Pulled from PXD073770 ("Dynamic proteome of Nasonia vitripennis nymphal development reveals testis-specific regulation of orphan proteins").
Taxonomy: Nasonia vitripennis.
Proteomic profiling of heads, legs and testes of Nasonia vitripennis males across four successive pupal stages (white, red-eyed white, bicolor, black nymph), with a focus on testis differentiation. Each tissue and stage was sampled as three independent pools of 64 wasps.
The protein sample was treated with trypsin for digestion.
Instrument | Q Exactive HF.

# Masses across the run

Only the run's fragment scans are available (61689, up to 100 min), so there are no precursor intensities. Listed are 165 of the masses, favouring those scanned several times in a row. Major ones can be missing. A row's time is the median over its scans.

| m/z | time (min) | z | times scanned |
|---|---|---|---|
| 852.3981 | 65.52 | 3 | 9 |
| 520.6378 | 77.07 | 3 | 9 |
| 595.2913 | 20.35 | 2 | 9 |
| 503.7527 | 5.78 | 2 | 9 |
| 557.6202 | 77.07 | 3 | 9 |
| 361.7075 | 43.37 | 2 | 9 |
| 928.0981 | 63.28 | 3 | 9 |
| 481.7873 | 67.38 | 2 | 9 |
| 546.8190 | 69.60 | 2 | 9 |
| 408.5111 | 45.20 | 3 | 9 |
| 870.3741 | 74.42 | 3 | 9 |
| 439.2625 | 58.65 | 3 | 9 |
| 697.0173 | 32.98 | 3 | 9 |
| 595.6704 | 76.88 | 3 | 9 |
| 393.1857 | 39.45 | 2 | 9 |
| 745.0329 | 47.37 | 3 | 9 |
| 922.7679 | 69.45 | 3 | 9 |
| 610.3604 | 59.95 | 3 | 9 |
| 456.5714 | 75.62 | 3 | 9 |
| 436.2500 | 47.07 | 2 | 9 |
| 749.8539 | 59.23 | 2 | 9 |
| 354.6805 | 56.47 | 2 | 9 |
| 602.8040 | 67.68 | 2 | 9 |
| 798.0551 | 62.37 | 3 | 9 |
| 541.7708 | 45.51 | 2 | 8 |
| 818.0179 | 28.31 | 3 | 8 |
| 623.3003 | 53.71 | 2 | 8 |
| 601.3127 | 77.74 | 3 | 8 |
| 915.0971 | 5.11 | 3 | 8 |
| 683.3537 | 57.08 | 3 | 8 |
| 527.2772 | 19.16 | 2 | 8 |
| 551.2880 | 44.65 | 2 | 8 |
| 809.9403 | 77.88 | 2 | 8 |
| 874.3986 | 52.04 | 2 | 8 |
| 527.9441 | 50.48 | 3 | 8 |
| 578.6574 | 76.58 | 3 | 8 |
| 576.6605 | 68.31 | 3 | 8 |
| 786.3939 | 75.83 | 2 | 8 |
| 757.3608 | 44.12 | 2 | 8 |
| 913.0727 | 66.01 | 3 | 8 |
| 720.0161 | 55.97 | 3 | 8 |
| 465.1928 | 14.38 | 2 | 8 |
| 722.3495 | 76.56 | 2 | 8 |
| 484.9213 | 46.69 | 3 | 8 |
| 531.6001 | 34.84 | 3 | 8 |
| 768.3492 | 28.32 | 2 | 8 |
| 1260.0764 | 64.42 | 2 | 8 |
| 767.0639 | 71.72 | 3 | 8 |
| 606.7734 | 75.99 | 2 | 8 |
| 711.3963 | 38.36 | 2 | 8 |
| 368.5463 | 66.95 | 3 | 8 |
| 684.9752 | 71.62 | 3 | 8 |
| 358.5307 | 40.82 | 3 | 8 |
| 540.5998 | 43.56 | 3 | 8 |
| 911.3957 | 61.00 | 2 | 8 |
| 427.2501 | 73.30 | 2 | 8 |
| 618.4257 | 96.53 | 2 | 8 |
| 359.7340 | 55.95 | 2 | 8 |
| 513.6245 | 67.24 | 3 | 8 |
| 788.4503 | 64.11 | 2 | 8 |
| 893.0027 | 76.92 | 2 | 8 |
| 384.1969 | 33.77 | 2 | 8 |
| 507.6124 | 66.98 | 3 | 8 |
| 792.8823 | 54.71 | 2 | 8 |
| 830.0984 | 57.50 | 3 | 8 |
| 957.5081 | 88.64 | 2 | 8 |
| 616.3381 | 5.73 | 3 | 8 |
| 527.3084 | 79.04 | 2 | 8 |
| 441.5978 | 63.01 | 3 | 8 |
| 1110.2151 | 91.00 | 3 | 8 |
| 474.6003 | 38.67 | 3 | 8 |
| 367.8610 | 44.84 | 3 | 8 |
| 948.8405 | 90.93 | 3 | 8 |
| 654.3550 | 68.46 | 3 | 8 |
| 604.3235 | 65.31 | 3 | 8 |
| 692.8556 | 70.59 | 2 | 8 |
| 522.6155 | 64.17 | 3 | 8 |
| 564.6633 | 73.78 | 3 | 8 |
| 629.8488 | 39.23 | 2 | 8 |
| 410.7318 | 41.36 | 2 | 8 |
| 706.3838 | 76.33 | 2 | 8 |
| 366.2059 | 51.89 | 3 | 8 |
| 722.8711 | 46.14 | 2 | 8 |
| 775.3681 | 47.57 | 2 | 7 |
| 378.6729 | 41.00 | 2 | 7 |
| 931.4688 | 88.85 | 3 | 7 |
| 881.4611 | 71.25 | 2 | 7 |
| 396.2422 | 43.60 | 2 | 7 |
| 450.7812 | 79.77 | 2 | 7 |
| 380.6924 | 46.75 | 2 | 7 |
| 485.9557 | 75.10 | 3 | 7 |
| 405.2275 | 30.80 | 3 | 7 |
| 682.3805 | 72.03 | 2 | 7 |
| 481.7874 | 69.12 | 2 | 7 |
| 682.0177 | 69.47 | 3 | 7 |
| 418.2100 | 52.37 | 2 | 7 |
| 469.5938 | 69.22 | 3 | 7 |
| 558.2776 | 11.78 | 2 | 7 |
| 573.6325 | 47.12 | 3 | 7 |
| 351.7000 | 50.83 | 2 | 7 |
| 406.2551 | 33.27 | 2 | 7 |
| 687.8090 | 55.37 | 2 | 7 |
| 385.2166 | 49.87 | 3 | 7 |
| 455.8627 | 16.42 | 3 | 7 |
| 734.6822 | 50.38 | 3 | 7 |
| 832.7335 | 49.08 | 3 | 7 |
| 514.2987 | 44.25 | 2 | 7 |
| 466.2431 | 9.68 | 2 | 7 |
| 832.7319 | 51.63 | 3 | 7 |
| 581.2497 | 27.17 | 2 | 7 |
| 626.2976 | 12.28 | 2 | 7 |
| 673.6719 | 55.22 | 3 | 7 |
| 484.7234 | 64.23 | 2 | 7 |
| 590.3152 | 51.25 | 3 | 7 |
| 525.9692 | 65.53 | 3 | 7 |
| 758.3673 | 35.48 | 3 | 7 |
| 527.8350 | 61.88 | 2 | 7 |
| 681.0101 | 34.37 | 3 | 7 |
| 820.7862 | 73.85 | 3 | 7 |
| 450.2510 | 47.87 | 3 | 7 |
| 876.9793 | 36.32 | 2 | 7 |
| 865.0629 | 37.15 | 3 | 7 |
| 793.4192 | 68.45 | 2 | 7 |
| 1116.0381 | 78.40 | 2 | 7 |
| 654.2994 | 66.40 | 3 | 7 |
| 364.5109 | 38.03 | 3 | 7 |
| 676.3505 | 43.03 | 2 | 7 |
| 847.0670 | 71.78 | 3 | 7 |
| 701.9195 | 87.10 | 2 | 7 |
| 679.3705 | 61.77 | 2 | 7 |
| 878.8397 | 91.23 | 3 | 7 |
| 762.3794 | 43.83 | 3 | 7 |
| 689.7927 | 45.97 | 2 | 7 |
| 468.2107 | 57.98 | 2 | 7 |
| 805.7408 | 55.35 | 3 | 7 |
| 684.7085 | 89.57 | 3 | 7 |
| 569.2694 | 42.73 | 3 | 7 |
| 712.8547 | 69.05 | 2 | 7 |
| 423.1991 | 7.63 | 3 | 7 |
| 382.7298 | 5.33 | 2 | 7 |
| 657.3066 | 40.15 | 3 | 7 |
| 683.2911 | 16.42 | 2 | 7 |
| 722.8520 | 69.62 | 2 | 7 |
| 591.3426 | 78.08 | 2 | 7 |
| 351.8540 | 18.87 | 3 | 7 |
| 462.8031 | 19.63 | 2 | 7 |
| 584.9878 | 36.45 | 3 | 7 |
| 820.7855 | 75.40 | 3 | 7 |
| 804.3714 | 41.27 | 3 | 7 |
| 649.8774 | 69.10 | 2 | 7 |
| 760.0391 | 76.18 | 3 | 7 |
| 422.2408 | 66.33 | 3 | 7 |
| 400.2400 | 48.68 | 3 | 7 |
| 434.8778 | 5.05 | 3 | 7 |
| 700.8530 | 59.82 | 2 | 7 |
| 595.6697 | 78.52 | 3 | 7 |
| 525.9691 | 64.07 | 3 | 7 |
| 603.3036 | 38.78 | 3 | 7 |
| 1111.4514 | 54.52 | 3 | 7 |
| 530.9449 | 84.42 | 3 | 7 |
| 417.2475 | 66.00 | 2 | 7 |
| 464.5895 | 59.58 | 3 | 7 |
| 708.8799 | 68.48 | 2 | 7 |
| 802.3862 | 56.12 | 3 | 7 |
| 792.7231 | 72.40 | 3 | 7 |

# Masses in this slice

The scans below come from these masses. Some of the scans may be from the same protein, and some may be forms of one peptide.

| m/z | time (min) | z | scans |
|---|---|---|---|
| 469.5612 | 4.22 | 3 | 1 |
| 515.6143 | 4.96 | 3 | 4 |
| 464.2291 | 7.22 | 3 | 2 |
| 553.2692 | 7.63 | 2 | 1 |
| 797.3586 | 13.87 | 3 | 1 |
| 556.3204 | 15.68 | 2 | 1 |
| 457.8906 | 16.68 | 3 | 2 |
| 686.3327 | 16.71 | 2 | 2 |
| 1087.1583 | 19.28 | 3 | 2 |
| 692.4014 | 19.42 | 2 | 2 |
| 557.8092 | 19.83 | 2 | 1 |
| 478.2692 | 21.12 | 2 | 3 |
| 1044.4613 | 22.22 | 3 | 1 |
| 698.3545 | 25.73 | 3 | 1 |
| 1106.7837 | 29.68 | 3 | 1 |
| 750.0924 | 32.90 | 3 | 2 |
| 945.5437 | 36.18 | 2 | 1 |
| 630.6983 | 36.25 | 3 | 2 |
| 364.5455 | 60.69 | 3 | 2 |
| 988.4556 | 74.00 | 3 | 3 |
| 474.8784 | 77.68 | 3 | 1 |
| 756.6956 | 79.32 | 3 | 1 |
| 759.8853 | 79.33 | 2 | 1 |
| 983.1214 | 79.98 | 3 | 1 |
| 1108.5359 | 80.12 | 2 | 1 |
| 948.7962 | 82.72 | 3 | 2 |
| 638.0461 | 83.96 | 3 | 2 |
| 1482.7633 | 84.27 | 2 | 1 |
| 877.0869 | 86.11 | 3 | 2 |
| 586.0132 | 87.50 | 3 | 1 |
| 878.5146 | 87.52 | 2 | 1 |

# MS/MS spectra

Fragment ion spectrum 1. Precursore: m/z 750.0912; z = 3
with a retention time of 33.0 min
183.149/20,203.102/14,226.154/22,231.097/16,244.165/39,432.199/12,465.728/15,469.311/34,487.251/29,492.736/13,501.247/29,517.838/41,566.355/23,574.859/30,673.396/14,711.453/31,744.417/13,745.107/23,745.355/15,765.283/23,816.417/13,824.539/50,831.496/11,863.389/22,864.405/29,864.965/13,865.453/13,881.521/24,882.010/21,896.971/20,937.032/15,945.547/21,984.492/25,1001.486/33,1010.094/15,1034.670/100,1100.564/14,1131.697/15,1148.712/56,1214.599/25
Candidates:
1. TEKQTLDNAVNPILNKPKPK (0.99)
From: 97 kDa heat shock protein (A0A7M7H8Q3)
Fragment annotation: 203.102 [a2], 226.154 [y2-H2O], 231.097 [b2], 244.165 [y2], 465.728 [b8++], 469.311 [y4], 487.251 [b4], 492.736 [b9-NH3++], 501.247 [b9++], 517.838 [y9++], 566.355 [y10-NH3++], 574.859 [y10++], 673.396 [y18+++], 711.453 [y6], 744.417 [precursor-NH3+++], 816.417 [b7], 824.539 [y7], 881.521 [y16++], 937.032 [y17-NH3++], 945.547 [y17++], 1001.486 [b9], 1034.670 [y9], 1100.564 [b10], 1131.697 [y10-NH3], 1148.712 [y10], 1214.599 [b11]

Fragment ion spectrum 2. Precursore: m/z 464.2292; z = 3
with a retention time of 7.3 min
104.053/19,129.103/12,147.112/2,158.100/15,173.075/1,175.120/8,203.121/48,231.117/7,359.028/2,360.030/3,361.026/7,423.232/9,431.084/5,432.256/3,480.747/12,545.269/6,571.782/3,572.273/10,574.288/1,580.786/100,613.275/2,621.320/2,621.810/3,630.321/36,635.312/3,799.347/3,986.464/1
Candidates:
1. MVAEDRQEKER (0.99)
From: 97 kDa heat shock protein (A0A7M7H8Q3)
Fragment annotation: 104.053 [M immonium], 175.120 [y1], 203.121 [a2], 231.117 [b2], 423.232 [y6++], 432.256 [y3], 480.747 [y7++], 545.269 [y8++], 571.782 [y9-H2O++], 572.273 [y9-NH3++], 580.786 [y9++], 621.320 [y10-H2O++], 621.810 [y10-NH3++], 630.321 [y10++]

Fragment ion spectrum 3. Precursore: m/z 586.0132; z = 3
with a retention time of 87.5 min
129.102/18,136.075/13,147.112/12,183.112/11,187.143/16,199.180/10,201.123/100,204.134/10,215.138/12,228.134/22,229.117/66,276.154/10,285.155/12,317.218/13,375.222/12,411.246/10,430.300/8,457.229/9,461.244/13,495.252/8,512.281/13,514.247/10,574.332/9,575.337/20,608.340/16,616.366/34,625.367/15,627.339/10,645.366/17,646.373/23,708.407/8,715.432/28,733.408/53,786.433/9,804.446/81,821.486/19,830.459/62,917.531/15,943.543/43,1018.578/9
Candidates:
1. INLNGILTIASASLVEK (0.99)
From: 97 kDa heat shock protein (A0A7M7H8Q3)
Fragment annotation: 129.102 [y1-H2O], 147.112 [y1], 228.134 [b2], 276.154 [y2], 285.155 [internal LNG], 375.222 [y3], 495.252 [b5-NH3], 512.281 [b5], 575.337 [y5], 608.340 [b6-NH3], 625.367 [b6], 646.373 [y6], 708.407 [y14++], 733.408 [y7], 786.433 [y8-H2O], 804.446 [y8], 821.486 [b8-H2O], 917.531 [y9], 1018.578 [y10]

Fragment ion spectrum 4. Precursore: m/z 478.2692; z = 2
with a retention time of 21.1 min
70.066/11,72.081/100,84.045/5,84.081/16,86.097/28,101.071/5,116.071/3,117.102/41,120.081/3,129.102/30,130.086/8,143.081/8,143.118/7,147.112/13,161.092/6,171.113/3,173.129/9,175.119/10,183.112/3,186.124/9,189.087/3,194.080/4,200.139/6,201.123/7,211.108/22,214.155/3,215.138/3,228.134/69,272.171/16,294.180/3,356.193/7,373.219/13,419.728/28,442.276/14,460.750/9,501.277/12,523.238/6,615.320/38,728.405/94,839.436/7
Candidates:
1. VQLNQTPR (0.99)
From: 97 kDa heat shock protein (A0A7M7H8Q3)
Fragment annotation: 70.066 [P immonium], 72.081 [V immonium], 84.045 [Q-NH3 immonium], 86.097 [L/I immonium], 101.071 [Q immonium], 175.119 [y1], 200.139 [a2], 211.108 [b2-NH3], 228.134 [b2], 272.171 [y2], 356.193 [y3-NH3], 373.219 [y3], 419.728 [y7-H2O++], 501.277 [y4], 615.320 [y5], 728.405 [y6], 839.436 [y7-NH3]

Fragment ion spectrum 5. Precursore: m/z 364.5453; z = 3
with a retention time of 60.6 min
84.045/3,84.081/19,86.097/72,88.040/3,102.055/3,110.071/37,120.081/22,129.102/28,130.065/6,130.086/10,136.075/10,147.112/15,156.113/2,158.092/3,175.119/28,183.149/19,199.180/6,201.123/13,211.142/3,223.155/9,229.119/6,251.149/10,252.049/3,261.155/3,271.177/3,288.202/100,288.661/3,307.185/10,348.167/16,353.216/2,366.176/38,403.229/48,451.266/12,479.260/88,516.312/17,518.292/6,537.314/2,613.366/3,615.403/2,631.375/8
Candidates:
1. HIDLPIDIR (0.99)
From: 97 kDa heat shock protein (A0A7M7H8Q3)
Fragment annotation: 86.097 [L/I immonium], 88.040 [D immonium], 110.071 [H immonium], 158.092 [y1-NH3], 175.119 [y1], 183.149 [internal LP-CO], 201.123 [internal ID-CO], 211.142 [internal LP], 223.155 [a2], 229.119 [internal ID], 251.149 [b2], 271.177 [y2-NH3], 288.202 [y2], 288.661 [b5++], 307.185 [y5++], 348.167 [b3-H2O], 366.176 [b3], 403.229 [y3], 451.266 [a4], 479.260 [b4], 516.312 [y4], 613.366 [y5]

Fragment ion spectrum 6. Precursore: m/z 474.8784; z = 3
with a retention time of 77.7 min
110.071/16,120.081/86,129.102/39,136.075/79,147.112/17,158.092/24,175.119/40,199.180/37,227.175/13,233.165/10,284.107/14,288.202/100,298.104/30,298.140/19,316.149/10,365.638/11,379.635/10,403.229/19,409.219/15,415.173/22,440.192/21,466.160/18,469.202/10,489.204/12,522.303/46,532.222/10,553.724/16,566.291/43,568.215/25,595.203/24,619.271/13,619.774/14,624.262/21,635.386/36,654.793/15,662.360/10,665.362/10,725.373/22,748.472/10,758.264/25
Candidates:
1. NALEEYVYDLR and a calcium ion in place of two protons (+37.947 Da), position not fixed by the fragments (0.90)
From: 97 kDa heat shock protein (A0A7M7H8Q3)
Fragment annotation: 136.075 [Y immonium], 158.092 [a2], 175.119 [y1], 288.202 [y2], 403.229 [y3], 466.160 [b4], 469.202 [precursor-NH3+++], 553.724 [y8-H2O++], 566.291 [y4], 595.203 [b5], 619.271 [y9++], 619.774 [y9++ 13C], 654.793 [y10++], 665.362 [y5], 758.264 [b6]

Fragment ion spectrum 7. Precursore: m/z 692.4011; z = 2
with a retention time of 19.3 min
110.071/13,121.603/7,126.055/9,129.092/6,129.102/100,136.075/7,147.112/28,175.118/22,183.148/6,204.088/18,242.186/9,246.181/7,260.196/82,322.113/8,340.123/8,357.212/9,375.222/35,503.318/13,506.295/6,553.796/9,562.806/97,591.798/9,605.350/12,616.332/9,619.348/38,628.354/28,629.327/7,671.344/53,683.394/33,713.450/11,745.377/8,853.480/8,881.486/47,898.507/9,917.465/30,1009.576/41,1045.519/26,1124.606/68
Candidates:
1. LRSQGEPIKDLK (0.90)
From: 97 kDa heat shock protein (A0A7M7H8Q3)
Fragment annotation: 129.102 [y1-H2O], 147.112 [y1], 242.186 [y2-H2O], 260.196 [y2], 357.212 [y3-H2O], 375.222 [y3], 503.318 [y4], 553.796 [b10-H2O++], 562.806 [b10++], 619.348 [b11++], 671.344 [b6], 683.394 [precursor-H2O++], 713.450 [y6], 881.486 [b8], 1009.576 [b9], 1124.606 [b10]

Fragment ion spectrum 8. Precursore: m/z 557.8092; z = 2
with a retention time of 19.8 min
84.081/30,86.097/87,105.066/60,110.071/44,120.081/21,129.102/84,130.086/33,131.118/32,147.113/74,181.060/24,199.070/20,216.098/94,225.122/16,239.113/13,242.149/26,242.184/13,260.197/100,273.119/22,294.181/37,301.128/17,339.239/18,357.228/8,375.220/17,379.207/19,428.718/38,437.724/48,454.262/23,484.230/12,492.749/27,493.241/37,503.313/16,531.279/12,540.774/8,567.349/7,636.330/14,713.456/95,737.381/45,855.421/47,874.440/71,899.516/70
Relative to scan 7, this peptide measures about 269.18 Da lighter. Shared peaks include scan 7's y1, y2, y3, y4 and y6. Moved by the same mass: scan 7's b10 to 855.421 (b8 here).
Candidates:
1. SQGEPIKDLK (0.99)
From: 97 kDa heat shock protein (A0A7M7H8Q3)
Fragment annotation: 84.081 [K-NH3 immonium], 86.097 [L/I immonium], 129.102 [y1-H2O], 130.086 [y1-NH3], 147.113 [y1], 199.070 [b2-NH3], 216.098 [b2], 242.184 [y2-H2O], 260.197 [y2], 273.119 [b3], 339.239 [internal PIK], 357.228 [y6++], 375.220 [y3], 454.262 [internal PIKD], 503.313 [y4], 567.349 [internal PIKDL], 713.456 [y6], 855.421 [b8], 899.516 [y8]

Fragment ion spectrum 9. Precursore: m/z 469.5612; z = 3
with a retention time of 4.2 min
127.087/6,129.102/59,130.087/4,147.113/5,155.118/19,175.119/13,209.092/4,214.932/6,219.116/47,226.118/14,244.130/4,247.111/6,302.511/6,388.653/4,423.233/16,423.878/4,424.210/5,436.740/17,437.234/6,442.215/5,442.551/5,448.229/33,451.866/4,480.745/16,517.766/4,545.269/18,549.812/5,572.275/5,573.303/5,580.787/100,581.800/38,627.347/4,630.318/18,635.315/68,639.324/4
Relative to scan 2, this peptide measures about 16.00 Da heavier. The peaks in common include that scan's y1, y6++, y7++, y8++, y9++ and y10++. Moved by the same mass: scan 2's b2 to 247.111.
Candidates:
1. M[Oxidation]VAEDRQEKER (0.99)
From: 97 kDa heat shock protein (A0A7M7H8Q3)
Fragment annotation: 175.119 [y1], 219.116 [a2], 247.111 [b2], 423.233 [y6++], 448.229 [precursor-CH4SO+++], 480.745 [y7++], 545.269 [y8++], 572.275 [y9-NH3++], 580.787 [y9++], 630.318 [y10++]

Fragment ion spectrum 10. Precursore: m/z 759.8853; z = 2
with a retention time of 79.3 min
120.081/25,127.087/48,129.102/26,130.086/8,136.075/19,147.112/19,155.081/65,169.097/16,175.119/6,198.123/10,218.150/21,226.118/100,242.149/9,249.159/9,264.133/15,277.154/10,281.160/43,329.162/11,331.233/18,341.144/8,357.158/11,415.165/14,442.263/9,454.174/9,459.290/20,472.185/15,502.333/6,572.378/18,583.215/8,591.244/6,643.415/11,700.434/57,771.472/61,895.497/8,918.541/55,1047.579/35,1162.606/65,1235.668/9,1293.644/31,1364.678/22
Candidates:
1. GPAMDEFAGALQLAK (0.99)
From: 97 kDa heat shock protein (A0A7M7H8Q3)
Fragment annotation: 120.081 [F immonium], 127.087 [a2], 129.102 [y1-H2O], 130.086 [y1-NH3], 147.112 [y1], 155.081 [b2], 169.097 [internal PA], 198.123 [a3], 218.150 [y2], 226.118 [b3], 242.149 [internal LQ], 329.162 [a4], 331.233 [y3], 357.158 [b4], 415.165 [internal PAMD], 442.263 [y4-NH3], 454.174 [b5-H2O], 459.290 [y4], 472.185 [b5], 572.378 [y5], 583.215 [b6-H2O], 643.415 [y6], 700.434 [y7], 771.472 [y8], 918.541 [y9], 1047.579 [y10], 1162.606 [y11], 1293.644 [y12], 1364.678 [y13]

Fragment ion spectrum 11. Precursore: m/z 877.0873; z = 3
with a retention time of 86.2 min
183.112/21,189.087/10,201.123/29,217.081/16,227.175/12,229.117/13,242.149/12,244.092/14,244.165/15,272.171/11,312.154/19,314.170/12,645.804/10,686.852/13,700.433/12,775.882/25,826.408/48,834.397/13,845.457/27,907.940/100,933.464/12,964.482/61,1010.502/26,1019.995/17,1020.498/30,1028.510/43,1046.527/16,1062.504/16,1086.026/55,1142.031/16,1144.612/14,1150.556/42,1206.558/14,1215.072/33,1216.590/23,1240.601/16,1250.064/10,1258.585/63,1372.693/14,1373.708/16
Candidates:
1. ISEEDQLYTFILDEEREALC[Carbamidomethyl]R (0.99)
From: 97 kDa heat shock protein (A0A7M7H8Q3)
Fragment annotation: 183.112 [b2-H2O], 189.087 [internal SE-CO], 201.123 [b2], 217.081 [internal SE], 227.175 [internal IL], 229.117 [internal LD], 242.149 [internal QL], 244.092 [internal DQ], 312.154 [b3-H2O], 314.170 [internal EAL], 645.804 [y10++], 775.882 [y12++], 826.408 [y13++], 907.940 [y14++], 933.464 [y7], 964.482 [y15++], 1019.995 [y16-NH3++], 1020.498 [y16-NH3++ 13C], 1028.510 [y16++], 1062.504 [y8], 1086.026 [y17++], 1142.031 [y18-NH3++], 1150.556 [y18++], 1206.558 [y19-NH3++], 1215.072 [y19++], 1250.064 [y20-NH3++], 1258.585 [y20++]

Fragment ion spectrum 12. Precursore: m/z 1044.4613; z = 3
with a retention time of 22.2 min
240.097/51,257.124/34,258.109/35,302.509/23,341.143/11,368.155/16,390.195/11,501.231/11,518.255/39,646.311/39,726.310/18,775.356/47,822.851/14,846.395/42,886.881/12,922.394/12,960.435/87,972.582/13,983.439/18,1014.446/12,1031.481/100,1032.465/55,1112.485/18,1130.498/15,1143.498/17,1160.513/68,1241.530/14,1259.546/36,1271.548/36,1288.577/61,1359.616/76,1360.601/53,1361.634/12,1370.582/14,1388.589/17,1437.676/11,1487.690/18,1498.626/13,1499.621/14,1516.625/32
Candidates:
1. EQTQQEKEEEEQQQAQEANAEQQQDK (0.99)
From: 97 kDa heat shock protein (A0A7M7H8Q3)
Fragment annotation: 240.097 [b2-H2O], 257.124 [internal QQ], 258.109 [b2], 341.143 [b3-H2O], 390.195 [y3], 501.231 [b8++], 518.255 [y4], 646.311 [y5], 726.310 [b6-H2O], 775.356 [y6], 822.851 [b13++], 846.395 [y7], 886.881 [b14++], 922.394 [b15++], 960.435 [y8], 983.439 [b8-H2O], 1014.446 [y9-NH3], 1031.481 [y9], 1112.485 [b9-H2O], 1130.498 [b9], 1143.498 [b19++], 1160.513 [y10], 1241.530 [b10-H2O], 1259.546 [b10], 1271.548 [y11-NH3], 1288.577 [y11], 1359.616 [y12], 1370.582 [b11-H2O], 1388.589 [b11], 1487.690 [y13], 1498.626 [b12-H2O], 1499.621 [b12-NH3], 1516.625 [b12]

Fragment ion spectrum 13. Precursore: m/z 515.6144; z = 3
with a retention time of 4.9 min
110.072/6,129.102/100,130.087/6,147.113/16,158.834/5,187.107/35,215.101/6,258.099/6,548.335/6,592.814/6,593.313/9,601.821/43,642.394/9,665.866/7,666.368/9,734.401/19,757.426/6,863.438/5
Candidates:
1. DVKPNKEGESSKVK (0.90)
From: 97 kDa heat shock protein (A0A7M7H8Q3)
Fragment annotation: 129.102 [y1-H2O], 130.087 [y1-NH3], 147.113 [y1], 187.107 [a2], 215.101 [b2], 548.335 [y5], 592.814 [y11-H2O++], 593.313 [y11-NH3++], 601.821 [y11++], 665.866 [y12++], 666.368 [y12++ 13C], 734.401 [y7], 863.438 [y8]

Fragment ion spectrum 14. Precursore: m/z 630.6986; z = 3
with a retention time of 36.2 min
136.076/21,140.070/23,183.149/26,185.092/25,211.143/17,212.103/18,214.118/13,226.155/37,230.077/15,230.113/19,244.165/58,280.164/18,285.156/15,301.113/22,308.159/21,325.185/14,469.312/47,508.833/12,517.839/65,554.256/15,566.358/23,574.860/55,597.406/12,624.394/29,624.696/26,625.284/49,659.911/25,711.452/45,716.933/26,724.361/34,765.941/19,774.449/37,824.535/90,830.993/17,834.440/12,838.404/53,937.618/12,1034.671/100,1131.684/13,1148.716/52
Relative to scan 1, this peptide measures about 358.18 Da lighter. The peaks in common include scan 1's y2, y4, y6, y7, y9, y9++, y10 and y10++.
Candidates:
1. QTLDNAVNPILNKPKPK (0.99)
From: 97 kDa heat shock protein (A0A7M7H8Q3)
Fragment annotation: 183.149 [internal PI-CO], 211.143 [internal PI], 212.103 [b2-H2O], 214.118 [internal VN], 226.155 [y2-H2O], 230.077 [internal DN], 230.113 [b2], 244.165 [y2], 285.156 [internal NAV], 301.113 [internal DNA], 325.185 [b3-H2O], 469.312 [y4], 517.839 [y9++], 554.256 [b5-H2O], 574.860 [y10++], 597.406 [y5], 624.394 [y11++], 624.696 [precursor-H2O+++], 659.911 [y12++], 711.452 [y6], 716.933 [y13++], 724.361 [b7-H2O], 765.941 [y14-NH3++], 774.449 [y14++], 824.535 [y7], 830.993 [y15++], 838.404 [b8-H2O], 937.618 [y8], 1034.671 [y9], 1131.684 [y10-NH3], 1148.716 [y10]

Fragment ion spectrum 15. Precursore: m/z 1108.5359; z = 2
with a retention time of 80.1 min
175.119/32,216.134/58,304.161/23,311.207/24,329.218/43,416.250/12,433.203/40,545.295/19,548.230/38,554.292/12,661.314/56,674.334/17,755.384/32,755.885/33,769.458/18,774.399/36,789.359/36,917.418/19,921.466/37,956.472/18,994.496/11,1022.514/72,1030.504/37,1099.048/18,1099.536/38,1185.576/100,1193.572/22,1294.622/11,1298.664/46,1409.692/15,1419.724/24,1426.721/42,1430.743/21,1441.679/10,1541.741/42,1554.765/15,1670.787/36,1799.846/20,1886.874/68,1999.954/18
Candidates:
1. SKISEEDQLYTFILDEER at M+1 (0.99)
From: 97 kDa heat shock protein (A0A7M7H8Q3)
Fragment annotation: 175.119 [y1], 216.134 [b2], 304.161 [y2], 311.207 [b3-H2O], 329.218 [b3], 416.250 [b4], 433.203 [y3], 545.295 [b5], 548.230 [y4], 661.314 [y5], 674.334 [b6], 774.399 [y6], 789.359 [b7], 917.418 [b8], 921.466 [y7], 956.472 [b16++], 1022.514 [y8], 1030.504 [b9], 1099.536 [precursor-NH3++], 1185.576 [y9], 1193.572 [b10], 1294.622 [b11], 1298.664 [y10], 1409.692 [y11-NH3], 1426.721 [y11], 1441.679 [b12], 1541.741 [y12], 1554.765 [b13], 1670.787 [y13], 1799.846 [y14], 1886.874 [y15], 1999.954 [y16]

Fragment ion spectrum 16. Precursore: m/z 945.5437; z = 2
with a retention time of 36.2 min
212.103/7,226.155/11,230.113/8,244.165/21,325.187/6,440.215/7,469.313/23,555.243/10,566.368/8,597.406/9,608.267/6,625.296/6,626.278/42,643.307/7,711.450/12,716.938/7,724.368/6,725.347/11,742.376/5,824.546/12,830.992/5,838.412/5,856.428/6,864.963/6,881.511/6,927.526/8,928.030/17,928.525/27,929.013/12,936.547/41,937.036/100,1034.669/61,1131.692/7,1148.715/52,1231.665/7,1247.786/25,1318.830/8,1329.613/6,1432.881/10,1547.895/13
Same neutral mass as scan 14, at another charge and at about the same time. Recurring here: that scan's y4, y5, y6, y7, y9, y10, y13++ and y15++.
Candidates:
1. QTLDNAVNPILNKPKPK (0.99)
From: 97 kDa heat shock protein (A0A7M7H8Q3)
Fragment annotation: 212.103 [b2-H2O], 226.155 [y2-H2O], 230.113 [b2], 244.165 [y2], 325.187 [b3-H2O], 440.215 [b4-H2O], 469.313 [y4], 555.243 [b5-NH3], 566.368 [internal PILNK], 597.406 [y5], 625.296 [b6-H2O], 626.278 [b6-NH3], 643.307 [b6], 711.450 [y6], 716.938 [y13++], 724.368 [b7-H2O], 725.347 [b7-NH3], 742.376 [b7], 824.546 [y7], 830.992 [y15++], 838.412 [b8-H2O], 856.428 [b8], 881.511 [y16++], 936.547 [precursor-H2O++], 937.036 [precursor-NH3++], 1034.669 [y9], 1131.692 [y10-NH3], 1148.715 [y10], 1247.786 [y11], 1318.830 [y12], 1432.881 [y13], 1547.895 [y14]

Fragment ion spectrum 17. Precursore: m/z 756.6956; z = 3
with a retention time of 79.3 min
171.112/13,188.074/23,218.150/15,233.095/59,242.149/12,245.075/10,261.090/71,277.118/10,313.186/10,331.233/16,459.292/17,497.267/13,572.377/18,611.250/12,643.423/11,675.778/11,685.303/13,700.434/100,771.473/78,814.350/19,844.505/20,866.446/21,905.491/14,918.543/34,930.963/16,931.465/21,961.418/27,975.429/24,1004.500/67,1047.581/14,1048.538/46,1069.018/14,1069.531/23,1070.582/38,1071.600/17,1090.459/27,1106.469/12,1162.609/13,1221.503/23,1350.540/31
Relative to scan 10, this peptide measures about 749.31 Da heavier. Shared peaks include that scan's y4, y5, y6, y7, y8, y9, y10 and y11. Shifted by that mass: scan 10's b3 to 975.429 (b9 here), b4 to 1106.469 (b10 here), b5 to 1221.503 (b11 here).
Candidates:
1. MEFEGRGPAMDEFAGALQLAK (0.99)
From: 97 kDa heat shock protein (A0A7M7H8Q3)
Fragment annotation: 218.150 [y2], 233.095 [a2], 242.149 [internal LQ], 245.075 [internal DE], 261.090 [b2], 277.118 [internal EF], 313.186 [internal ALQ], 331.233 [y3], 459.292 [y4], 572.377 [y5], 611.250 [b11++], 643.423 [y6], 675.778 [b12++], 700.434 [y7], 771.473 [y8], 866.446 [y17++], 918.543 [y9], 930.963 [y18++], 931.465 [y18++ 13C], 975.429 [b9], 1004.500 [y19++], 1047.581 [y10], 1069.018 [y20++], 1106.469 [b10], 1162.609 [y11], 1221.503 [b11], 1350.540 [b12]

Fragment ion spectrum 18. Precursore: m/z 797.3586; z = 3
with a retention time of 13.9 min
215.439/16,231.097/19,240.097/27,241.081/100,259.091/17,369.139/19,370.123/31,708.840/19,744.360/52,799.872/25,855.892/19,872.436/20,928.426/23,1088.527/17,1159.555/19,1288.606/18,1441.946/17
Candidates:
1. EEEEQQQAQEANAEQQQDKK at M+2 (0.85)
From: 97 kDa heat shock protein (A0A7M7H8Q3)
Fragment annotation: 231.097 [a2], 241.081 [b2-H2O], 259.091 [b2], 370.123 [b3-H2O], 708.840 [y12++], 744.360 [y13++], 799.872 [y14-NH3++], 1088.527 [y9], 1159.555 [y10], 1288.606 [y11]

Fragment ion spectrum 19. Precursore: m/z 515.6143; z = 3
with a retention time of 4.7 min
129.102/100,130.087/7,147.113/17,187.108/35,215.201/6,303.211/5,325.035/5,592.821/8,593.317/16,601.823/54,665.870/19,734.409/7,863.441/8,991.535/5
The same precursor as scan 13 and at about the same time. Shared peaks include that scan's y1, y7, y8, y11++ and y12++.
Candidates:
1. DVKPNKEGESSKVK (0.90)
From: 97 kDa heat shock protein (A0A7M7H8Q3)
Fragment annotation: 129.102 [y1-H2O], 130.087 [y1-NH3], 147.113 [y1], 187.108 [a2], 592.821 [y11-H2O++], 593.317 [y11-NH3++], 601.823 [y11++], 665.870 [y12++], 734.409 [y7], 863.441 [y8], 991.535 [y9]

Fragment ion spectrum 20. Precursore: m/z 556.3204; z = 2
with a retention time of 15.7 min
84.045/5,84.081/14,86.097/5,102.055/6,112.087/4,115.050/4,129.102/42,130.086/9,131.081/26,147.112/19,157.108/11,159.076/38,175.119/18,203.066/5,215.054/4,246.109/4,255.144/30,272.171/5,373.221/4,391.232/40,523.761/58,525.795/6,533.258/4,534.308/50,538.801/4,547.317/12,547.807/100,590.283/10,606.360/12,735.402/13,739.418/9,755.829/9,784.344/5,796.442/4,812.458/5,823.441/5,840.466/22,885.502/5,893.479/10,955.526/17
Compared with scan 4, the neutral mass is about 156.10 Da heavier. The peaks in common include scan 4's y1, y2 and y3.
Candidates:
1. RVQLNQTPR (0.99)
From: 97 kDa heat shock protein (A0A7M7H8Q3)
Fragment annotation: 84.045 [Q-NH3 immonium], 86.097 [L/I immonium], 112.087 [R-NH3 immonium], 157.108 [y1-H2O], 175.119 [y1], 255.144 [y2-NH3], 272.171 [y2], 373.221 [y3], 547.317 [precursor-H2O++], 547.807 [precursor-NH3++], 739.418 [b6], 823.441 [b7-NH3], 840.466 [b7], 955.526 [y8]

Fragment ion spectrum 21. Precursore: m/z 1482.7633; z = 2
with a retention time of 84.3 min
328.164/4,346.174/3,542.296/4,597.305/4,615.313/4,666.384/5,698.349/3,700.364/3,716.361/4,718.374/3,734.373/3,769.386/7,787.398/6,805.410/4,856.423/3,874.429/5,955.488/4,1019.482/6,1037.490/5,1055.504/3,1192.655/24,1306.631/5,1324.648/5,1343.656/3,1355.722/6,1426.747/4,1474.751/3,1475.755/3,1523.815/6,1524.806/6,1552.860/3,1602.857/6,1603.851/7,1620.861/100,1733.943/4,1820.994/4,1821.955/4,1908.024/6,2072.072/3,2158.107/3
Candidates:
1. SSPFTLTASYSSLPPAYPSTQIGTFTIK at M+2 (0.90)
From: 97 kDa heat shock protein (A0A7M7H8Q3)
Fragment annotation: 328.164 [internal PFT-H2O], 346.174 [internal PFT], 615.313 [b6-H2O], 666.384 [y6], 716.361 [b7-H2O], 734.373 [b7], 787.398 [b8-H2O], 805.410 [b8], 874.429 [b9-H2O], 1037.490 [b10-H2O], 1055.504 [b10], 1192.655 [y11], 1324.648 [b13-H2O], 1355.722 [y12], 1426.747 [y13], 1523.815 [y14], 1524.806 [y14 13C], 1602.857 [y15-H2O], 1603.851 [y15-NH3], 1620.861 [y15], 1733.943 [y16], 1820.994 [y17], 1908.024 [y18], 2158.107 [y20]

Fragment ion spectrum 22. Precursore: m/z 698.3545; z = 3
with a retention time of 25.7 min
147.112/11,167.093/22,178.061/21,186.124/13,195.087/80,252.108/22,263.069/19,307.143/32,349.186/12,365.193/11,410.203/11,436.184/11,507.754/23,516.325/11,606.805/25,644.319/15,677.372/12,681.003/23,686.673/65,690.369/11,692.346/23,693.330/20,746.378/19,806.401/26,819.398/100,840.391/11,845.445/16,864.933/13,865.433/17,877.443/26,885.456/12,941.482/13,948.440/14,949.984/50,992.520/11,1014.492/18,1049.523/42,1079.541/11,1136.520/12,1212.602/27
Candidates:
1. GHGLTQKELDHALEKEC[Carbamidomethyl]K (0.99)
From: 97 kDa heat shock protein (A0A7M7H8Q3)
Fragment annotation: 147.112 [y1], 167.093 [a2], 195.087 [b2], 252.108 [b3], 307.143 [y2], 365.193 [b4], 436.184 [y3], 507.754 [y8++], 644.319 [b12++], 692.346 [precursor-H2O+++], 806.401 [y6], 864.933 [y14++], 865.433 [y14++ 13C], 877.443 [y7], 949.984 [y16++], 1014.492 [y8], 1079.541 [b10]

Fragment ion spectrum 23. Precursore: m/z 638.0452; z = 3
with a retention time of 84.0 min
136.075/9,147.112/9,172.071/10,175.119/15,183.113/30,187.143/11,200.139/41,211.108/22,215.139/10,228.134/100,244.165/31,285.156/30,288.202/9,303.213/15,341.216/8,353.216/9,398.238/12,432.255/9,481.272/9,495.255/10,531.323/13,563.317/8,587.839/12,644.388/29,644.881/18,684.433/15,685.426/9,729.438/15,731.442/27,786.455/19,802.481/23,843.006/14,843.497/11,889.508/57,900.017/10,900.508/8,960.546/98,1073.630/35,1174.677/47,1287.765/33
Against scan 3, the neutral mass is about 156.10 Da heavier. The peaks in common include that scan's b2. Shifted by that mass: that scan's y1 to 303.213 (y2 here), y2 to 432.255 (y3 here), y3 to 531.323 (y4 here), y5 to 731.442 (y6 here), y6 to 802.481 (y7 here).
Candidates:
1. INLNGILTIASASLVEKR (0.99)
From: 97 kDa heat shock protein (A0A7M7H8Q3)
Fragment annotation: 172.071 [internal NG], 175.119 [y1], 187.143 [internal LT-CO], 200.139 [a2], 211.108 [b2-NH3], 215.139 [internal LT], 228.134 [b2], 285.156 [internal LNG], 303.213 [y2], 341.216 [b3], 398.238 [internal LNGI], 432.255 [y3], 495.255 [b5-NH3], 531.323 [y4], 587.839 [y11++], 644.388 [y12++], 729.438 [y14++], 731.442 [y6], 786.455 [y15++], 802.481 [y7], 843.006 [y16++], 889.508 [y8], 900.017 [y17++], 960.546 [y9], 1073.630 [y10], 1174.677 [y11], 1287.765 [y12]

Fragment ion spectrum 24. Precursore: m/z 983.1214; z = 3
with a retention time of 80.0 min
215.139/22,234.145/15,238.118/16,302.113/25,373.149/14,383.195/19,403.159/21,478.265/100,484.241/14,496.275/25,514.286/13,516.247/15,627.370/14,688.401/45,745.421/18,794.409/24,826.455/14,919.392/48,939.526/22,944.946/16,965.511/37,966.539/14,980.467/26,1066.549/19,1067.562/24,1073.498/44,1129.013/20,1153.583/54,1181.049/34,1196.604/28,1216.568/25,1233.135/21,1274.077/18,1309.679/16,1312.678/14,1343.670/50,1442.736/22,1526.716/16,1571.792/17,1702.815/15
Candidates:
1. LTWDASQGEAGEMEVFEQNHPIPFSK (0.99)
From: 97 kDa heat shock protein (A0A7M7H8Q3)
Fragment annotation: 215.139 [b2], 234.145 [y2], 302.113 [internal WD], 373.149 [internal WDA], 403.159 [internal TWD], 478.265 [y4], 516.247 [b4], 688.401 [y6], 944.946 [y16++], 980.467 [y17++], 1067.562 [y9], 1073.498 [y19++], 1129.013 [y20-NH3++], 1181.049 [y21++], 1196.604 [y10], 1216.568 [y22++], 1274.077 [y23++], 1343.670 [y11], 1442.736 [y12], 1571.792 [y13], 1702.815 [y14]

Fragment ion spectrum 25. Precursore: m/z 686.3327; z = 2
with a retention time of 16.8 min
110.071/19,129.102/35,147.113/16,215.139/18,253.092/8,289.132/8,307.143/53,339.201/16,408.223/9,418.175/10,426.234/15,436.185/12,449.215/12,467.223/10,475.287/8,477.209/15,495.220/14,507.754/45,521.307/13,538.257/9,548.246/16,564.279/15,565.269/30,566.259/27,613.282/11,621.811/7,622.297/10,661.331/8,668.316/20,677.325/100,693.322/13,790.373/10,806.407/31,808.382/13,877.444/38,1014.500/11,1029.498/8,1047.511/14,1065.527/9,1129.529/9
Against scan 22, this peptide measures about 721.39 Da lighter. The peaks in common include that scan's y1, y2, y3, y6, y7, y8 and y8++.
Candidates:
1. ELDHALEKEC[Carbamidomethyl]K (0.99)
From: 97 kDa heat shock protein (A0A7M7H8Q3)
Fragment annotation: 110.071 [H immonium], 129.102 [y1-H2O], 147.113 [y1], 215.139 [a2], 253.092 [internal DH], 289.132 [y2-H2O], 307.143 [y2], 418.175 [y3-H2O], 436.185 [y3], 467.223 [a4], 477.209 [b4-H2O], 495.220 [b4], 507.754 [y8++], 538.257 [a5], 548.246 [b5-H2O], 564.279 [y4], 565.269 [y9++], 566.259 [b5], 613.282 [b10++], 621.811 [y10++], 661.331 [b6-H2O], 677.325 [precursor-H2O++], 693.322 [y5], 790.373 [b7-H2O], 806.407 [y6], 808.382 [b7], 877.444 [y7], 1014.500 [y8], 1047.511 [b9-H2O], 1065.527 [b9], 1129.529 [y9]

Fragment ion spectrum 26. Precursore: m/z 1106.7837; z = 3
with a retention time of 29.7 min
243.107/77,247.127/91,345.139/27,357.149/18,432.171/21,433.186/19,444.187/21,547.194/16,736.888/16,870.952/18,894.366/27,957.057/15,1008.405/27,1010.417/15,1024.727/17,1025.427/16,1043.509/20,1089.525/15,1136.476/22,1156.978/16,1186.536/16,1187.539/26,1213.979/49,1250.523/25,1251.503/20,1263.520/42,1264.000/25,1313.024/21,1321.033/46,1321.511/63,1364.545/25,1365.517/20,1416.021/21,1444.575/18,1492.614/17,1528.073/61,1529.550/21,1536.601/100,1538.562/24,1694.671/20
Candidates:
1. NQNSQQGHNQNNQSDNEDKMDVDSSAADVE (0.99)
From: 97 kDa heat shock protein (A0A7M7H8Q3)
Fragment annotation: 243.107 [b2], 247.127 [y2], 345.139 [internal SAAD], 357.149 [b3], 433.186 [y4], 444.187 [b4], 894.366 [b8], 1008.405 [b9], 1136.476 [b10], 1213.979 [b21++], 1250.523 [b11], 1263.520 [b22++], 1321.033 [b23++], 1364.545 [b12], 1365.517 [y25-NH3++], 1492.614 [b13], 1528.073 [b28-NH3++], 1536.601 [b28++], 1694.671 [b15]

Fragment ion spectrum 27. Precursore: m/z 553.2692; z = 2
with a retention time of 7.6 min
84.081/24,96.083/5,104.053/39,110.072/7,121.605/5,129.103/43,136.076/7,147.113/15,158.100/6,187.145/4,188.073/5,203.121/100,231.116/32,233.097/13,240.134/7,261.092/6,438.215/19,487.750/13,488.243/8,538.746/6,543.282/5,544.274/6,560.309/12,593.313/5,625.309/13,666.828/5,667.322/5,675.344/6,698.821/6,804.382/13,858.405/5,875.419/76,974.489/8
Relative to scan 2, the neutral mass is about 285.14 Da lighter. Shared peaks include scan 2's b2. Moved by the same mass, divided by the ion's charge: scan 2's y3 to 147.113 (y1 here), y9++ to 438.215 (y7++ here), y10++ to 487.750 (y8++ here).
Candidates:
1. MVAEDRQEK (0.99)
From: 97 kDa heat shock protein (A0A7M7H8Q3)
Fragment annotation: 84.081 [K-NH3 immonium], 104.053 [M immonium], 129.103 [y1-H2O], 147.113 [y1], 203.121 [a2], 231.116 [b2], 438.215 [y7++], 487.750 [y8++], 543.282 [y4-NH3], 560.309 [y4], 675.344 [y5], 804.382 [y6], 858.405 [y7-NH3], 875.419 [y7], 974.489 [y8]

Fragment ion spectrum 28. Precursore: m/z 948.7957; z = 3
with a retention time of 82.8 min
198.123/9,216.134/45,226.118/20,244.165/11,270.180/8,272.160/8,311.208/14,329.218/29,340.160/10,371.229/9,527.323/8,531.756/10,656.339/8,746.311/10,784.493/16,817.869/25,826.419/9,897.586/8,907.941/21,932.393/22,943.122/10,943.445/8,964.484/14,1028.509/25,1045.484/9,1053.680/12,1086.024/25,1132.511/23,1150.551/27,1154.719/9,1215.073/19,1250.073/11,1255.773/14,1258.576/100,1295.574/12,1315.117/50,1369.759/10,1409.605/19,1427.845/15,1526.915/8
Compared with scan 11, this peptide measures about 215.13 Da heavier. The peaks in common include scan 11's y13++, y14++, y15++, y16++, y17++, y18++, y19++ and y20++.
Candidates:
1. SKISEEDQLYTFILDEEREALC[Carbamidomethyl]R (0.90)
From: 97 kDa heat shock protein (A0A7M7H8Q3)
Fragment annotation: 198.123 [b2-H2O], 216.134 [b2], 311.208 [b3-H2O], 329.218 [b3], 531.756 [y8++], 826.419 [y13++], 907.941 [y14++], 943.122 [precursor-NH3+++], 964.484 [y15++], 1028.509 [y16++], 1045.484 [y8-NH3], 1086.024 [y17++], 1150.551 [y18++], 1215.073 [y19++], 1250.073 [y20-NH3++], 1258.576 [y20++], 1315.117 [y21++]

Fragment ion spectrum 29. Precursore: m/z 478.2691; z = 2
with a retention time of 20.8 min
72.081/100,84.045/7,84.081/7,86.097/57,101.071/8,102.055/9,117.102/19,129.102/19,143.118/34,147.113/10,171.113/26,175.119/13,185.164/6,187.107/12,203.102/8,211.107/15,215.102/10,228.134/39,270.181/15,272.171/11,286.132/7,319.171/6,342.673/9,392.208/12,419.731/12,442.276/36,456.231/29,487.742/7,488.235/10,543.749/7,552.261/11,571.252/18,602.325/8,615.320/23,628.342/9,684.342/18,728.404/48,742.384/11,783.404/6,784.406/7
Same precursor as scan 4 and at about the same time. The peaks in common include scan 4's b2, y1, y2, y5 and y6.
Candidates:
1. VQLNQTPR (0.99)
From: 97 kDa heat shock protein (A0A7M7H8Q3)
Fragment annotation: 72.081 [V immonium], 84.045 [Q-NH3 immonium], 86.097 [L/I immonium], 101.071 [Q immonium], 175.119 [y1], 211.107 [b2-NH3], 228.134 [b2], 272.171 [y2], 419.731 [y7-H2O++], 615.320 [y5], 728.404 [y6]

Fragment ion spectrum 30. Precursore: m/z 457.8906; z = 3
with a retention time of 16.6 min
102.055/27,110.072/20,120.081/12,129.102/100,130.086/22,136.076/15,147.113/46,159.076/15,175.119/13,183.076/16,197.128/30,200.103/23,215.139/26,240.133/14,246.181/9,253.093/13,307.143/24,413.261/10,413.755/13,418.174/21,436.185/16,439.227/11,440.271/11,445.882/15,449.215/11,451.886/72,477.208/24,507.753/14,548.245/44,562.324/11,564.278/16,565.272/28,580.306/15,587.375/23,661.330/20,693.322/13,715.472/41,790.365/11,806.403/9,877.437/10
Same neutral mass as scan 25, at another charge and at about the same time. Recurring here: that scan's y2, y3, y4, y5, y6, y7, y8++ and y9++.
Candidates:
1. ELDHALEKEC[Carbamidomethyl]K (0.99)
From: 97 kDa heat shock protein (A0A7M7H8Q3)
Fragment annotation: 102.055 [a1], 110.072 [H immonium], 129.102 [y1-H2O], 130.086 [y1-NH3], 147.113 [y1], 215.139 [a2], 253.093 [internal DH], 307.143 [y2], 418.174 [y3-H2O], 436.185 [y3], 439.227 [y7++], 451.886 [precursor-H2O+++], 477.208 [b4-H2O], 507.753 [y8++], 548.245 [b5-H2O], 564.278 [y4], 565.272 [y9++], 661.330 [b6-H2O], 693.322 [y5], 790.365 [b7-H2O], 806.403 [y6], 877.437 [y7]

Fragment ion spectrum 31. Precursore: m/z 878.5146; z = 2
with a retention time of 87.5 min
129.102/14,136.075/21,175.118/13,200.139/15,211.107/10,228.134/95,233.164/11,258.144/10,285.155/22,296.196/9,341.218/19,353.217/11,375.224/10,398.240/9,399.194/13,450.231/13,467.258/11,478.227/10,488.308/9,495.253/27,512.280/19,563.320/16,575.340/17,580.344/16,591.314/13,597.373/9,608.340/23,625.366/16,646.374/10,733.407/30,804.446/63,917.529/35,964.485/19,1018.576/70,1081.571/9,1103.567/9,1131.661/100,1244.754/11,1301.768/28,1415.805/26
The same neutral mass as scan 3, in a different charge state and at about the same time. The peaks in common include scan 3's b6, y3, y5, y6, y7, y8, y9 and y10.
Candidates:
1. INLNGILTIASASLVEK (0.99)
From: 97 kDa heat shock protein (A0A7M7H8Q3)
Fragment annotation: 129.102 [y1-H2O], 200.139 [a2], 211.107 [b2-NH3], 228.134 [b2], 258.144 [y2-H2O], 285.155 [internal LNG], 341.218 [b3], 375.224 [y3], 398.240 [internal LNGI], 488.308 [y4], 495.253 [b5-NH3], 512.280 [b5], 575.340 [y5], 597.373 [a6], 608.340 [b6-NH3], 625.366 [b6], 646.374 [y6], 733.407 [y7], 804.446 [y8], 917.529 [y9], 1018.576 [y10], 1131.661 [y11], 1244.754 [y12], 1301.768 [y13], 1415.805 [y14]

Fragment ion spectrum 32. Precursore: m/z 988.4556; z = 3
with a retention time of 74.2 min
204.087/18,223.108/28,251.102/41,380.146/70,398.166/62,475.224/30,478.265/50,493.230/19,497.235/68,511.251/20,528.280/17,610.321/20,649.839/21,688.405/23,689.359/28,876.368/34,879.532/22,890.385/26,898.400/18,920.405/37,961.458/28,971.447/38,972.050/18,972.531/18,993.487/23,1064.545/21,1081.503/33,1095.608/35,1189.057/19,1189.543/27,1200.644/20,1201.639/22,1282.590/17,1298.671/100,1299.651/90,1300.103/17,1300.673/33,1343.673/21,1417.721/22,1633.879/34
Compared with scan 24, the neutral mass is about 16.00 Da heavier. Shared peaks include scan 24's y4, y6 and y11. Shifted by that mass, divided by the ion's charge: that scan's y19++ to 1081.503, y21++ to 1189.057.
Candidates:
1. LTWDASQGEAGEM[Oxidation]EVFEQNHPIPFSK (0.60)
From: 97 kDa heat shock protein (A0A7M7H8Q3), if the peptide is right
Fragment annotation: 478.265 [y4], 688.405 [y6], 1081.503 [y19++], 1189.057 [y21++], 1343.673 [y11]

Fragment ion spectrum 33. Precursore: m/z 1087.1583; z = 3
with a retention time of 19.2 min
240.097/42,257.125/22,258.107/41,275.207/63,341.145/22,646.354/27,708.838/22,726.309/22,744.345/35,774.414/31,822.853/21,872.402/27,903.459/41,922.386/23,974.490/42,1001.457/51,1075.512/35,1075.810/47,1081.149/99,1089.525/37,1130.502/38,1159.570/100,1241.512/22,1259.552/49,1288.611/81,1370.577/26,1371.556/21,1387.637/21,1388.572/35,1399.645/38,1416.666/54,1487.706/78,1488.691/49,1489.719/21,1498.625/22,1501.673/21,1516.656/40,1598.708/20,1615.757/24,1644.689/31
Against scan 12, the neutral mass is about 128.09 Da heavier. Shared peaks include that scan's b2, b9, b10, b11, b12, b13++ and b15++. Moved by the same mass: that scan's y4 to 646.354 (y5 here), y5 to 774.414 (y6 here), y6 to 903.459 (y7 here), y7 to 974.490 (y8 here), y9 to 1159.570 (y10 here).
Candidates:
1. EQTQQEKEEEEQQQAQEANAEQQQDKK (0.99)
From: 97 kDa heat shock protein (A0A7M7H8Q3)
Fragment annotation: 240.097 [b2-H2O], 257.125 [internal QQ], 258.107 [b2], 275.207 [y2], 341.145 [b3-H2O], 646.354 [y5], 708.838 [y12++], 726.309 [b6-H2O], 744.345 [y13++], 774.414 [y6], 822.853 [b13++], 872.402 [b7], 903.459 [y7], 922.386 [b15++], 974.490 [y8], 1001.457 [b8], 1081.149 [precursor-H2O+++], 1130.502 [b9], 1159.570 [y10], 1241.512 [b10-H2O], 1259.552 [b10], 1288.611 [y11], 1370.577 [b11-H2O], 1371.556 [b11-NH3], 1388.572 [b11], 1399.645 [y12-NH3], 1416.666 [y12], 1487.706 [y13], 1498.625 [b12-H2O], 1501.673 [y25++], 1516.656 [b12], 1615.757 [y14], 1644.689 [b13]

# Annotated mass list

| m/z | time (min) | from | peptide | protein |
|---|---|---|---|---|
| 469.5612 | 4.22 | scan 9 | M[Oxidation]VAEDRQEKER | 97 kDa heat shock protein (A0A7M7H8Q3) |
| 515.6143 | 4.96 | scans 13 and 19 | DVKPNKEGESSKVK | 97 kDa heat shock protein (A0A7M7H8Q3) |
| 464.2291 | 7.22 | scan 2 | MVAEDRQEKER | 97 kDa heat shock protein (A0A7M7H8Q3) |
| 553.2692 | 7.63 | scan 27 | MVAEDRQEK | 97 kDa heat shock protein (A0A7M7H8Q3) |
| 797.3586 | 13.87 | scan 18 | EEEEQQQAQEANAEQQQDKK at M+2 | 97 kDa heat shock protein (A0A7M7H8Q3) |
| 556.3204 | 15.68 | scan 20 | RVQLNQTPR | 97 kDa heat shock protein (A0A7M7H8Q3) |
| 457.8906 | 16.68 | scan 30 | ELDHALEKEC[Carbamidomethyl]K | 97 kDa heat shock protein (A0A7M7H8Q3) |
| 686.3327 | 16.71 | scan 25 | ELDHALEKEC[Carbamidomethyl]K | 97 kDa heat shock protein (A0A7M7H8Q3) |
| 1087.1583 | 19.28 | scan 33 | EQTQQEKEEEEQQQAQEANAEQQQDKK | 97 kDa heat shock protein (A0A7M7H8Q3) |
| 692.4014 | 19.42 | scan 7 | LRSQGEPIKDLK | 97 kDa heat shock protein (A0A7M7H8Q3) |
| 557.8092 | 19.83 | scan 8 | SQGEPIKDLK | 97 kDa heat shock protein (A0A7M7H8Q3) |
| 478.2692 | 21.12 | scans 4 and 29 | VQLNQTPR | 97 kDa heat shock protein (A0A7M7H8Q3) |
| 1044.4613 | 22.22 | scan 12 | EQTQQEKEEEEQQQAQEANAEQQQDK | 97 kDa heat shock protein (A0A7M7H8Q3) |
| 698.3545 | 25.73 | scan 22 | GHGLTQKELDHALEKEC[Carbamidomethyl]K | 97 kDa heat shock protein (A0A7M7H8Q3) |
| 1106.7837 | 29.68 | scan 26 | NQNSQQGHNQNNQSDNEDKMDVDSSAADVE | 97 kDa heat shock protein (A0A7M7H8Q3) |
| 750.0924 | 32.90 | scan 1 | TEKQTLDNAVNPILNKPKPK | 97 kDa heat shock protein (A0A7M7H8Q3) |
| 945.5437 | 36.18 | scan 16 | QTLDNAVNPILNKPKPK | 97 kDa heat shock protein (A0A7M7H8Q3) |
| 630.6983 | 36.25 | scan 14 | QTLDNAVNPILNKPKPK | 97 kDa heat shock protein (A0A7M7H8Q3) |
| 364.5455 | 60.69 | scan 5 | HIDLPIDIR | 97 kDa heat shock protein (A0A7M7H8Q3) |
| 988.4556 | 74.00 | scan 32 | LTWDASQGEAGEM[Oxidation]EVFEQNHPIPFSK (uncertain) | 97 kDa heat shock protein (A0A7M7H8Q3), if the peptide is right |
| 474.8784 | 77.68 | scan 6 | NALEEYVYDLR plus a calcium ion in place of two protons (+37.947 Da), site not determined | 97 kDa heat shock protein (A0A7M7H8Q3) |
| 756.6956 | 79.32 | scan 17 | MEFEGRGPAMDEFAGALQLAK | 97 kDa heat shock protein (A0A7M7H8Q3) |
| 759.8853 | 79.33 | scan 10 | GPAMDEFAGALQLAK | 97 kDa heat shock protein (A0A7M7H8Q3) |
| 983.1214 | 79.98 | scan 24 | LTWDASQGEAGEMEVFEQNHPIPFSK | 97 kDa heat shock protein (A0A7M7H8Q3) |
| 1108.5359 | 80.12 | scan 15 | SKISEEDQLYTFILDEER at M+1 | 97 kDa heat shock protein (A0A7M7H8Q3) |
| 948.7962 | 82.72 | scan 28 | SKISEEDQLYTFILDEEREALC[Carbamidomethyl]R | 97 kDa heat shock protein (A0A7M7H8Q3) |
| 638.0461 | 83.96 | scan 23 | INLNGILTIASASLVEKR | 97 kDa heat shock protein (A0A7M7H8Q3) |
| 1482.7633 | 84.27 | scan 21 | SSPFTLTASYSSLPPAYPSTQIGTFTIK at M+2 | 97 kDa heat shock protein (A0A7M7H8Q3) |
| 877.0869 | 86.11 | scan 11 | ISEEDQLYTFILDEEREALC[Carbamidomethyl]R | 97 kDa heat shock protein (A0A7M7H8Q3) |
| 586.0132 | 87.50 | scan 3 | INLNGILTIASASLVEK | 97 kDa heat shock protein (A0A7M7H8Q3) |
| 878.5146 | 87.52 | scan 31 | INLNGILTIASASLVEK | 97 kDa heat shock protein (A0A7M7H8Q3) |

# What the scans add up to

- Scans 1, 2, 3, 4, 5, 6, 7, 8, 9, 10, 11, 12, 13, 14, 15, 16, 17, 18, 19, 20, 21, 22, 23, 24, 25, 26, 27, 28, 29, 30, 31 and 33: 26 peptides of 97 kDa heat shock protein (A0A7M7H8Q3). These scans cover residues 407-432, 439-480, 485-529, 595-632, 637-670, 698-730, 773-781, 794-813 and 830-859 of its 859 residues. Scan 32 may belong here too.